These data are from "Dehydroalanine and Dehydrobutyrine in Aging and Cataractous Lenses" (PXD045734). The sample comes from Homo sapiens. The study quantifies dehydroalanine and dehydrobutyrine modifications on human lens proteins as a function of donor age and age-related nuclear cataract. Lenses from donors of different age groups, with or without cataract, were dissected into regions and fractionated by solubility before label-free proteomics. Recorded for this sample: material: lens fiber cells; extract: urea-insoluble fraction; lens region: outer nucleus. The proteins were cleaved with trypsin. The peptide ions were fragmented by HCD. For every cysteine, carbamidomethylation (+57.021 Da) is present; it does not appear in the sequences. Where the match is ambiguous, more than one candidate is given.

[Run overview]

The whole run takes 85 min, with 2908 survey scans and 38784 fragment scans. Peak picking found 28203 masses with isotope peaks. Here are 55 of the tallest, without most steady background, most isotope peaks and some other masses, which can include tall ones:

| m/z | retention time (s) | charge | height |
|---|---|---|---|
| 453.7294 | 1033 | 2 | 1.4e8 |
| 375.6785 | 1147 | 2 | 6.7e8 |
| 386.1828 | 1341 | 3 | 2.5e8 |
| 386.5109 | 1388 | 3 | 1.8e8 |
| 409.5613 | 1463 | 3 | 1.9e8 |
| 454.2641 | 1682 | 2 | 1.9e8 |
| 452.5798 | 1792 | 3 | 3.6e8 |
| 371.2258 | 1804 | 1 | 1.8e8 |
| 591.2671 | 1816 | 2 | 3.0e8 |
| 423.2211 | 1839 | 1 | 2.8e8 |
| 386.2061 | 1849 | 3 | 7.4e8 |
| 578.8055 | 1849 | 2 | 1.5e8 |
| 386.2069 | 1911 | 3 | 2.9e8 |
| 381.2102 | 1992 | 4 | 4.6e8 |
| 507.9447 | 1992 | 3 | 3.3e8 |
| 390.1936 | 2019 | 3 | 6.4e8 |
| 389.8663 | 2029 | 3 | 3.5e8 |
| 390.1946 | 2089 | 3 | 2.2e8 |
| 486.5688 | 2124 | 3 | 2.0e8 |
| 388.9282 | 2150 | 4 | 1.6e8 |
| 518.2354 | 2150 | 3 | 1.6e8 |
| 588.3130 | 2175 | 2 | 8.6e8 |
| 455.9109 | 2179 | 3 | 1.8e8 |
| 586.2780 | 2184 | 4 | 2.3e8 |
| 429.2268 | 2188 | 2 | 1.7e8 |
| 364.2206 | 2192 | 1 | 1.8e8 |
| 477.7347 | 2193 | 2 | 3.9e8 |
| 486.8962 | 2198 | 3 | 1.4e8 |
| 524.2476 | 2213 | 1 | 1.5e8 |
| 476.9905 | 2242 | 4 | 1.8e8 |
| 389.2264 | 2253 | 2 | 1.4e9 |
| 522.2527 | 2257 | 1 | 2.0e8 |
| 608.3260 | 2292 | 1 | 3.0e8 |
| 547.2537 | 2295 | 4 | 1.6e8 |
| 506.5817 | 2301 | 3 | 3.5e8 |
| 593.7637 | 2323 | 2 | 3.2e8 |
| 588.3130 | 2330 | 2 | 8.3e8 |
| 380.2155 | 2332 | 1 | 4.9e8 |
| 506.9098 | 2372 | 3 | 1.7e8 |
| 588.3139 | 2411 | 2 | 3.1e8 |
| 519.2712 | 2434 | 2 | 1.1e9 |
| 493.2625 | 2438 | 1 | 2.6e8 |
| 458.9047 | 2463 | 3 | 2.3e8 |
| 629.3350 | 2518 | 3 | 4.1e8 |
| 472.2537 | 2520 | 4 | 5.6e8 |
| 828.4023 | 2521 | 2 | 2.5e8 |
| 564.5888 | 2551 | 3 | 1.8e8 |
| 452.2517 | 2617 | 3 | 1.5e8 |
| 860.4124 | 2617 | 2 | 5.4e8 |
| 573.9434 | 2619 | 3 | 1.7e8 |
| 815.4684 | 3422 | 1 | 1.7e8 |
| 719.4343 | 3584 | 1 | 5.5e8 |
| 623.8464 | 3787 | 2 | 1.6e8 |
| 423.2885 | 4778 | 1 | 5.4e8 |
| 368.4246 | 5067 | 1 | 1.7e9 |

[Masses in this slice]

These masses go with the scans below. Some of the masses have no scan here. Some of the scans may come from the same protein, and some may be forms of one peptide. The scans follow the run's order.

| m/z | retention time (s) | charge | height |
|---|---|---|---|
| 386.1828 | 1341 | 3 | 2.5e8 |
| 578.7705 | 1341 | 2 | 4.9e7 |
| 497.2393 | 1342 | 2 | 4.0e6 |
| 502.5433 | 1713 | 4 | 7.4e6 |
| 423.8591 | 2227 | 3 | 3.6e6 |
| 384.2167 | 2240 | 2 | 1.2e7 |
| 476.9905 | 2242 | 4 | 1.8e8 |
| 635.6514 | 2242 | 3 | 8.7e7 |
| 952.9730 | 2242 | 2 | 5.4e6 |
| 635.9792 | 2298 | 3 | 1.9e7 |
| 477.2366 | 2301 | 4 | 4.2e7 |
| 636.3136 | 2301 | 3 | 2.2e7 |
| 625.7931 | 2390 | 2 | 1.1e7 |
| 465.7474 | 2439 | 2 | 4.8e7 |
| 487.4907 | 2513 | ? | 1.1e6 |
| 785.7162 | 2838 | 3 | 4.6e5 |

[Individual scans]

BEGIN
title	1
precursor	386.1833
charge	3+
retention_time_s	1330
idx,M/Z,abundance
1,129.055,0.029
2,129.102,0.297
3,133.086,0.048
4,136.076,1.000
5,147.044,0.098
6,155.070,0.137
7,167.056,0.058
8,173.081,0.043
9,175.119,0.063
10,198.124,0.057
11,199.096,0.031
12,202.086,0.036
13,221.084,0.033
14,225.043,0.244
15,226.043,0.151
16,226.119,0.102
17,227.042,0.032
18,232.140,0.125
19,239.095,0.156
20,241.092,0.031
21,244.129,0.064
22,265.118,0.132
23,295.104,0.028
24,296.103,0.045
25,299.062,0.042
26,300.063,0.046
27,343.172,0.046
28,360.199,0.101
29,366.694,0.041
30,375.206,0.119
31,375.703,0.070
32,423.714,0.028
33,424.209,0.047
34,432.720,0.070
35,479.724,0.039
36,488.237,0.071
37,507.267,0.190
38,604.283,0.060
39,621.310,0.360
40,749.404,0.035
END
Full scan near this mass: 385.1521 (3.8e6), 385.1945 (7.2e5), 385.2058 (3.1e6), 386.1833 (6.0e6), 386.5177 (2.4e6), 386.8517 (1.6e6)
Identified fragments:
136.076 imm. Y
175.119 y1+
232.140 y2+
244.129 internal-DK
265.118 a2+
343.172 y3-NH3+
360.199 y3+
366.694 y6-NH3++
375.206 y6++
423.714 y7-H2O++
424.209 y7-NH3++
432.720 y7++
488.237 y8-H2O++
507.267 y4+
604.283 y5-NH3+
621.310 y5+
749.404 y6+
Peptide matches: {"YEDKNFQGR": 0.99}
Protein: Gamma-crystallin S (CRYGS, P22914)

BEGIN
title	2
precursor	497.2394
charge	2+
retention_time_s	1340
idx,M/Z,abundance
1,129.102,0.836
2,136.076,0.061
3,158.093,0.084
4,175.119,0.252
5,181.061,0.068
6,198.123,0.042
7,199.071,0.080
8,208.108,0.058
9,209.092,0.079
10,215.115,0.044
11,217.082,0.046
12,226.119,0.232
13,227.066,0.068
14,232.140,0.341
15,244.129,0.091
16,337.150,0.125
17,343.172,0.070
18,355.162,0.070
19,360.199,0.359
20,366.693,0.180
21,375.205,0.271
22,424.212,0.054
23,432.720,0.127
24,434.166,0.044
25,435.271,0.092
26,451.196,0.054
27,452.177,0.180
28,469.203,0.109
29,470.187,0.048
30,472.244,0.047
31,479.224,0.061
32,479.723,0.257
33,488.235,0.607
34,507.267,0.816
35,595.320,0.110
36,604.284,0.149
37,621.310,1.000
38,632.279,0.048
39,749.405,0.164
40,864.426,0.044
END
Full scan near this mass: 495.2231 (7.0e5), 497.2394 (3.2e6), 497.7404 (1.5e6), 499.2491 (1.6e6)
Relative to scan 1, this peptide measures about 163.06 Da lighter. The two peak together, so the shorter may have broken off the longer in the ion source. Recurring here: scan 1's y1+, y2+, y3+, y4+, y5+, y6+, y6++ and y7++.
Identified fragments:
158.093 y1-NH3+
175.119 y1+
215.115 y2-NH3+
217.082 a2+
227.066 b2-H2O+
232.140 y2+
244.129 internal-DK
343.172 y3-NH3+
355.162 b3-H2O+
360.199 y3+
366.693 y6-NH3++
375.205 y6++
432.720 y7++
469.203 b4-H2O+
470.187 b4-NH3+
488.235 precursor-H2O++
507.267 y4+
604.284 y5-NH3+
621.310 y5+
749.405 y6+
864.426 y7+
Peptide matches: {"EDKNFQGR": 0.99}
Protein: Gamma-crystallin S (CRYGS, P22914)

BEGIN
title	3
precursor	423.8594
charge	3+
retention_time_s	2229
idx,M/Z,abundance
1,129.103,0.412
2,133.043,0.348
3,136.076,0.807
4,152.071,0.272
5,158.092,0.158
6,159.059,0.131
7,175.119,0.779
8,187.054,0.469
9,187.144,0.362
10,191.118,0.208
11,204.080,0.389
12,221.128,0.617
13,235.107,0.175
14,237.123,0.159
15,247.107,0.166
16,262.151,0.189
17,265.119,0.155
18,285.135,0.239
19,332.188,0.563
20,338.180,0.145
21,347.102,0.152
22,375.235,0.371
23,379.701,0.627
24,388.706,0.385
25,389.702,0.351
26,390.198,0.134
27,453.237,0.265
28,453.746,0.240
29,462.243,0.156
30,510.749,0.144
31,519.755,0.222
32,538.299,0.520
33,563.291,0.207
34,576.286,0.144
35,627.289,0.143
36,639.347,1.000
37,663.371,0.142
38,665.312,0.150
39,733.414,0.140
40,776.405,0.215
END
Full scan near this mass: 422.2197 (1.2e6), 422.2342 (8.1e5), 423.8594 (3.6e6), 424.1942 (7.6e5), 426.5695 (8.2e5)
Identified fragments:
133.043 a1+
136.076 imm. Y
158.092 y1-NH3+
175.119 y1+
204.080 a2+
237.123 internal-TY-CO
247.107 internal-TY-H2O
262.151 y2+
265.119 internal-TY
285.135 internal-FH
347.102 b3+
375.235 y3+
379.701 y6-H2O++
388.706 y6++
453.237 y7-H2O++
462.243 y7++
510.749 y8-H2O++
519.755 y8++
538.299 y4+
639.347 y5+
776.405 y6+
Peptide matches: {"CADFHTYLSR": 0.99}
Protein: Gamma-crystallin S (CRYGS, P22914)

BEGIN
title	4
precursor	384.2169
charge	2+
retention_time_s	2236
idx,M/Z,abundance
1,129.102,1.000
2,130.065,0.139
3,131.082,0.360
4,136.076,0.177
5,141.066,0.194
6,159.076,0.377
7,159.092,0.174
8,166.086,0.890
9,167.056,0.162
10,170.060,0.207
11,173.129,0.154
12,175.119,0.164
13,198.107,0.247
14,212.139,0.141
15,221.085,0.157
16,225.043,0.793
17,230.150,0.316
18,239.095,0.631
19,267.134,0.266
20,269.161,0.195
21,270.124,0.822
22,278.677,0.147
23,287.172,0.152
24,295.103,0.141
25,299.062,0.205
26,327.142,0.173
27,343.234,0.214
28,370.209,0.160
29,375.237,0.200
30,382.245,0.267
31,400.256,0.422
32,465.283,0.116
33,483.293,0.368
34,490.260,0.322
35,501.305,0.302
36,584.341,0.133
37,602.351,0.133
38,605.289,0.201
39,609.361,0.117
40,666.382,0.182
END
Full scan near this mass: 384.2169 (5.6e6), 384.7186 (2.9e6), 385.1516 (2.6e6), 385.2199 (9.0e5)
Identified fragments:
131.082 a2+
141.066 b2-H2O+
159.076 b2+
166.086 y1+
267.134 y2+
269.161 internal-GTK-H2O
287.172 internal-GTK
343.234 internal-TKI
370.209 b4-H2O+
400.256 internal-GTKI
483.293 b5-H2O+
501.305 b5+
584.341 b6-H2O+
602.351 b6+
609.361 y5+
666.382 y6+
Peptide matches: {"TGTKITF": 0.95}
Protein: Gamma-crystallin S (CRYGS, P22914)

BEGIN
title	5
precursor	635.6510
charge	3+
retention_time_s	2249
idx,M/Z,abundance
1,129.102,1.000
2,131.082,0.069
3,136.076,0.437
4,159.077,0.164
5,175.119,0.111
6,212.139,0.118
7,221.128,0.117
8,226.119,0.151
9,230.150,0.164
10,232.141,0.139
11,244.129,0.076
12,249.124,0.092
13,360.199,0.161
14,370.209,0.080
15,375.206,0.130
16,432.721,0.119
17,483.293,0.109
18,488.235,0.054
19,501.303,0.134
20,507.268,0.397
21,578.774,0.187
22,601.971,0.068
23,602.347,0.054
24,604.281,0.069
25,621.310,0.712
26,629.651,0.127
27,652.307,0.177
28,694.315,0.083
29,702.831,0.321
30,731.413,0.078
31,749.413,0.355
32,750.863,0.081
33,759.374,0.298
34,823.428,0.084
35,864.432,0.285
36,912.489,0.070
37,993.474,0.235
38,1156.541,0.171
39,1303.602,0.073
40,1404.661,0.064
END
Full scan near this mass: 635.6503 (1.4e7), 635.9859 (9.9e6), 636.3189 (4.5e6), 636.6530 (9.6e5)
Compared with scan 1, the neutral mass is about 748.40 Da heavier. Recurring here: scan 1's y1+, y2+, y3+, y4+, y5+ and y7++.
Identified fragments:
131.082 a2+
136.076 imm. Y
159.077 b2+
175.119 y1+
212.139 internal-TK-H2O
221.128 internal-TF-CO
230.150 internal-TK
232.141 y2+
244.129 internal-DK
249.124 internal-TF
360.199 y3+
370.209 b4-H2O+
432.721 y7++
483.293 b5-H2O+
488.235 y8-H2O++
501.303 b5+
507.268 y4+
578.774 b10++
601.971 y15+++
602.347 b6+
604.281 y5-NH3+
621.310 y5+
629.651 precursor-H2O+++
652.307 y10++
694.315 y11-NH3++
702.831 y11++
731.413 b7-H2O+
749.413 b7+
750.863 y12-NH3++
759.374 y12++
823.428 y13++
864.432 y7+
912.489 b8+
993.474 y8+
1156.541 b10+
1303.602 y10+
1404.661 y11+
Peptide matches: {"TGTKITFYEDKNFQGR": 0.99}
Protein: Gamma-crystallin S (CRYGS, P22914)

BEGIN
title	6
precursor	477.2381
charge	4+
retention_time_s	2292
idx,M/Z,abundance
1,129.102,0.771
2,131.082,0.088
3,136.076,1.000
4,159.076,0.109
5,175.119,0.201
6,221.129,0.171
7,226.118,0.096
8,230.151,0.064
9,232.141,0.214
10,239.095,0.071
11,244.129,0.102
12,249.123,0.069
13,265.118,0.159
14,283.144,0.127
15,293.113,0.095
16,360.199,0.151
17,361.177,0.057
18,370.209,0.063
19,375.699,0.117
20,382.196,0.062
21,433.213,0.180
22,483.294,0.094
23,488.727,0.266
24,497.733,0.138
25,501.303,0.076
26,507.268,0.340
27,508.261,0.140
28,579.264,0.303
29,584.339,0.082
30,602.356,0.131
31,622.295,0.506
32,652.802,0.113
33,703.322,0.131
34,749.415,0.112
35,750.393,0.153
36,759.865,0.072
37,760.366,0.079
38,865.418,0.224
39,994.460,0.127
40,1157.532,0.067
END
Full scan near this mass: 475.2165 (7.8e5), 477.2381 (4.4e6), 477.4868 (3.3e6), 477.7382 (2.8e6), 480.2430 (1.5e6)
Relative to scan 5, this peptide measures about 0.99 Da heavier. Shared peaks include that scan's b2+, b5+, b6+, b7+, y1+, y2+, y3+ and y4+. Moved by the same mass, divided by the ion's charge: scan 5's y5+ to 622.295, y7+ to 865.418, y7++ to 433.213, y8+ to 994.460, y10++ to 652.802.
Identified fragments:
131.082 a2+
136.076 imm. Y
159.076 b2+
175.119 y1+
221.129 internal-TF-CO
230.151 internal-TK
232.141 y2+
244.129 internal-DK
249.123 internal-TF
265.118 internal-YE-CO
293.113 internal-YE
360.199 y3+
370.209 b4-H2O+
375.699 y6++
433.213 y7++
483.294 b5-H2O+
488.727 y8-H2O++
497.733 y8++
501.303 b5+
507.268 y4+
579.264 y9++
584.339 b6-H2O+
602.356 b6+
622.295 y5+
652.802 y10++
703.322 y11++
749.415 b7+
750.393 y6+
759.865 y12++
760.366 y12++ 13C
865.418 y7+
994.460 y8+
1157.532 y9+
Peptide matches: {"TGTKITFYEDKN[Deamidated]FQGR": 0.95}
Protein: Gamma-crystallin S (CRYGS, P22914)

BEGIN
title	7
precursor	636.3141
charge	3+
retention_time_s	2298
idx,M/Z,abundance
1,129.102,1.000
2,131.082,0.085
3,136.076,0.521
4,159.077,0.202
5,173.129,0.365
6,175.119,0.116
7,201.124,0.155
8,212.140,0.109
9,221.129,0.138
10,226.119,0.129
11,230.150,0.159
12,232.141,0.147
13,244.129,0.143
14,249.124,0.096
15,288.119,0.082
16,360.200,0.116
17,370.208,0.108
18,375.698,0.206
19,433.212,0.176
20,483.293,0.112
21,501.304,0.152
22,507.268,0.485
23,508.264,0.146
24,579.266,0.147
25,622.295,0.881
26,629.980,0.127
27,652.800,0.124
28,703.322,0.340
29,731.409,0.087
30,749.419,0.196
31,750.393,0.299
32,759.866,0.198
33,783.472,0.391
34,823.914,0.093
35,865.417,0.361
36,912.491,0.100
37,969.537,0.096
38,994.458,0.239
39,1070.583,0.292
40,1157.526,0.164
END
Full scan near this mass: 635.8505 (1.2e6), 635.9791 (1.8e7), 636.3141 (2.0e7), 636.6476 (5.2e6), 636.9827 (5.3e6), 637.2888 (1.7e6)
Identified fragments:
131.082 a2+
136.076 imm. Y
159.077 b2+
175.119 y1+
212.140 internal-TK-H2O
221.129 internal-TF-CO
230.150 internal-TK
232.141 y2+
244.129 internal-DK
249.124 internal-TF
360.200 y3+
370.208 b4-H2O+
375.698 y6++
433.212 y7++
483.293 b5-H2O+
501.304 b5+
507.268 y4+
579.266 y9++
622.295 y5+
629.980 precursor-H2O+++
652.800 y10++
703.322 y11++
731.409 b7-H2O+
749.419 b7+
750.393 y6+
759.866 y12++
823.914 y13++
865.417 y7+
912.491 b8+
994.458 y8+
1157.526 y9+
Peptide matches: {"TGTKITFYEDKN[Deamidated]FQGR with an M+1 precursor": 0.90}
Protein: Gamma-crystallin S (CRYGS, P22914)

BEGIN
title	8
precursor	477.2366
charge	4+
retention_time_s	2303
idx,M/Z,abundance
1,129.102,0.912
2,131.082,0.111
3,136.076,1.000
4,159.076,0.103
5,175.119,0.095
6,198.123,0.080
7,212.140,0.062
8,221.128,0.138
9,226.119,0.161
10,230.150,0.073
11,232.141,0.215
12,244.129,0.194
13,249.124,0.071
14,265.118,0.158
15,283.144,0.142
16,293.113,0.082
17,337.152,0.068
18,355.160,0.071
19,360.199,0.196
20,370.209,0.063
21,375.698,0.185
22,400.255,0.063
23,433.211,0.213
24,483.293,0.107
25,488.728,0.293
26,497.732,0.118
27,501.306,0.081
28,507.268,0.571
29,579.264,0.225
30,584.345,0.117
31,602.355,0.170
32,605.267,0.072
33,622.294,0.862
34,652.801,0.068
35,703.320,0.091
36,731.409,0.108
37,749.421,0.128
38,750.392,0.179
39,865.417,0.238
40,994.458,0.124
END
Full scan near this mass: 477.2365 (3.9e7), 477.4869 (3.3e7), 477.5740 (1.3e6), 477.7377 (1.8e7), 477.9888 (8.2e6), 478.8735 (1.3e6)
The same precursor as scan 6 and at about the same time. Recurring here: that scan's y6++, y7+, y7++, y8+, y8++, y9++, y10++ and y11++.
Identified fragments:
131.082 a2+
136.076 imm. Y
159.076 b2+
175.119 y1+
212.140 internal-TK-H2O
221.128 internal-TF-CO
230.150 internal-TK
232.141 y2+
244.129 internal-DK
249.124 internal-TF
265.118 internal-YE-CO
293.113 internal-YE
360.199 y3+
370.209 b4-H2O+
375.698 y6++
400.255 internal-GTKI
433.211 y7++
483.293 b5-H2O+
488.728 y8-H2O++
497.732 y8++
501.306 b5+
507.268 y4+
579.264 y9++
584.345 b6-H2O+
602.355 b6+
605.267 y5-NH3+
622.294 y5+
652.801 y10++
703.320 y11++
731.409 b7-H2O+
749.421 b7+
750.392 y6+
865.417 y7+
994.458 y8+
Peptide matches: {"TGTKITFYEDKN[Deamidated]FQGR": 0.99}
Protein: Gamma-crystallin S (CRYGS, P22914)

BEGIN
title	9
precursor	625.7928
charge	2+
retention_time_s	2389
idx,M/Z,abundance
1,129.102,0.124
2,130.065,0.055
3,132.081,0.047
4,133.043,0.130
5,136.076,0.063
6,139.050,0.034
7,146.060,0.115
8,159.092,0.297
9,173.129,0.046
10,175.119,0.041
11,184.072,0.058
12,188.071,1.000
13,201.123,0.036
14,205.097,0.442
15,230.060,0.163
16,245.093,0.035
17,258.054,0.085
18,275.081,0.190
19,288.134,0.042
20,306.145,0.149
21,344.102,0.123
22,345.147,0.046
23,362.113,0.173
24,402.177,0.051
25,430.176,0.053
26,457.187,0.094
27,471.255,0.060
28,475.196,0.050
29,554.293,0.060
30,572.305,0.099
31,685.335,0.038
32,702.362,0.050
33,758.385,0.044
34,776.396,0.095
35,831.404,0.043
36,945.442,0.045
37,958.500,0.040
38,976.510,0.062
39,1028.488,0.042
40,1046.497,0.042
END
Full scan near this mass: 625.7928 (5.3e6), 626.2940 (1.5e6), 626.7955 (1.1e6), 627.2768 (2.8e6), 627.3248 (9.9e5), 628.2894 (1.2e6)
Identified fragments:
133.043 a1+
159.092 imm. W
173.129 internal-SI-CO
201.123 internal-SI
205.097 y1+
258.054 b2-NH3+
275.081 b2+
288.134 y2-H2O+
306.145 y2+
344.102 b3-H2O+
362.113 b3+
402.177 y4-H2O+
457.187 b4-H2O+
475.196 b4+
685.335 b6-NH3+
702.362 b6+
758.385 y7-H2O+
776.396 y7+
831.404 b7+
945.442 b9+
958.500 y9-H2O+
976.510 y9+
1028.488 b10-H2O+
1046.497 b10+
Peptide matches: {"CNSIKVEGGTW": 0.99}
Protein: Gamma-crystallin S (CRYGS, P22914)

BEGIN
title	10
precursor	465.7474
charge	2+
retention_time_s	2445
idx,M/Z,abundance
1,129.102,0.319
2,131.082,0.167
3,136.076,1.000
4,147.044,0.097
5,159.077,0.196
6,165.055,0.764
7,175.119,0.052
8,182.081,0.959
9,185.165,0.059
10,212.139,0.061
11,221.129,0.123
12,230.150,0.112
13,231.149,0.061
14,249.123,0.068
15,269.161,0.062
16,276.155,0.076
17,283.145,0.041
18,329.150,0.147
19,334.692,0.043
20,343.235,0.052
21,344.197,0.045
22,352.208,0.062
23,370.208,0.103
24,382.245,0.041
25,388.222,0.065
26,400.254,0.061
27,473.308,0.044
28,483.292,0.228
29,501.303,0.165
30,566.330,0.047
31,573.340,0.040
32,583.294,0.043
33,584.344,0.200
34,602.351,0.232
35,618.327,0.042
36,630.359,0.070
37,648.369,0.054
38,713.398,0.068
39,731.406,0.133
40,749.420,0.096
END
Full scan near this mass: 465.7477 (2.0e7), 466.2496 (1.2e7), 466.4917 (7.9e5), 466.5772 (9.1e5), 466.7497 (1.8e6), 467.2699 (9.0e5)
Relative to scan 4, the neutral mass is about 163.06 Da heavier. Shared peaks include that scan's b2+, b5+ and b6+. Shifted by that mass: that scan's y1+ to 329.150 (y2+ here).
Identified fragments:
131.082 a2+
136.076 imm. Y
159.077 b2+
182.081 y1+
212.139 internal-TK-H2O
221.129 internal-TF-CO
230.150 internal-TK
249.123 internal-TF
329.150 y2+
343.235 internal-TKI
370.208 b4-H2O+
388.222 b4+
400.254 internal-GTKI
473.308 a5+
483.292 b5-H2O+
501.303 b5+
584.344 b6-H2O+
602.351 b6+
731.406 b7-H2O+
749.420 b7+
Peptide matches: {"TGTKITFY": 0.98}
Protein: Gamma-crystallin S (CRYGS, P22914)

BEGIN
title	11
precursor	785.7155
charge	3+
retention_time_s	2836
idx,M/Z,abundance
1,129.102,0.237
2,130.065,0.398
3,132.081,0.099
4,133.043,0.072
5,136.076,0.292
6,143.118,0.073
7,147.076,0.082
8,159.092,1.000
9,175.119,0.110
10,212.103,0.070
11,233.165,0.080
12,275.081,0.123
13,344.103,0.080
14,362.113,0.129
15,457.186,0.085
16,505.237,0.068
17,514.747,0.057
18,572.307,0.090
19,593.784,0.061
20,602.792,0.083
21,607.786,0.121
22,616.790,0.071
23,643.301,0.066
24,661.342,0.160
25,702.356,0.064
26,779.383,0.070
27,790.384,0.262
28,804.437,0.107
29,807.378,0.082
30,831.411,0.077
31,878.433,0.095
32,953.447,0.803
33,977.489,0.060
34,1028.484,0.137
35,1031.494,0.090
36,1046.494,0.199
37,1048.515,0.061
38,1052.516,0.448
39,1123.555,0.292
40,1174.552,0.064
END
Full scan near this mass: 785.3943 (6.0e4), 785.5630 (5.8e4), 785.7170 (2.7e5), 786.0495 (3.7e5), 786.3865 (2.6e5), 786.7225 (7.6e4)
Against scan 9, the neutral mass is about 1104.55 Da heavier. Shared peaks include that scan's b2+, b3+, b6+, b7+ and b10+.
Identified fragments:
133.043 a1+
136.076 imm. Y
147.076 y2+
159.092 imm. W
212.103 internal-PN
275.081 b2+
344.103 b3-H2O+
362.113 b3+
457.186 b4-H2O+
505.237 y5+
514.747 b10-H2O++
607.786 b11-H2O++
616.790 b11++
643.301 b12-H2O++
661.342 y6+
702.356 b6+
790.384 y7+
831.411 b7+
953.447 y8+
1028.484 b10-H2O+
1031.494 b18++
1046.494 b10+
1052.516 y9+
1123.555 y10+
Peptide matches: {"CNSIKVEGGTWAVYERPNFAG": 0.99}
Protein: Gamma-crystallin S (CRYGS, P22914)

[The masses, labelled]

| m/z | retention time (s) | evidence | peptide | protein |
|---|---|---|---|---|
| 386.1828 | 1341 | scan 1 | YEDKNFQGR | CRYGS |
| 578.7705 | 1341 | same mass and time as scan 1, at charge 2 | YEDKNFQGR | CRYGS |
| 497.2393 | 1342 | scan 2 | EDKNFQGR | CRYGS |
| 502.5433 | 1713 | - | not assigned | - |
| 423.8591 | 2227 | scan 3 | CADFHTYLSR | CRYGS |
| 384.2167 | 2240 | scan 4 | TGTKITF | CRYGS |
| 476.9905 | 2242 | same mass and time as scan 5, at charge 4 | TGTKITFYEDKNFQGR | CRYGS |
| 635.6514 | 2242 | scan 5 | TGTKITFYEDKNFQGR | CRYGS |
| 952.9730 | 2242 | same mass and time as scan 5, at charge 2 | TGTKITFYEDKNFQGR | CRYGS |
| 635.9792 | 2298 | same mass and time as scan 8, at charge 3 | TGTKITFYEDKN[Deamidated]FQGR | CRYGS |
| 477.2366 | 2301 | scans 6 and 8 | TGTKITFYEDKN[Deamidated]FQGR | CRYGS |
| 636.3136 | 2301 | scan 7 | TGTKITFYEDKN[Deamidated]FQGR with an M+1 precursor | CRYGS |
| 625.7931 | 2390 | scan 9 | CNSIKVEGGTW | CRYGS |
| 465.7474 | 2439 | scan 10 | TGTKITFY | CRYGS |
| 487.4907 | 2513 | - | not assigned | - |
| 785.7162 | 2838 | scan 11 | CNSIKVEGGTWAVYERPNFAG | CRYGS |

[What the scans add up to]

- Scans 1, 2, 3, 4, 5, 6, 7, 8, 9, 10 and 11: 8 peptides of Gamma-crystallin S (CRYGS, P22914). These scans cover residues 4-19 and 27-57 of its 178 residues.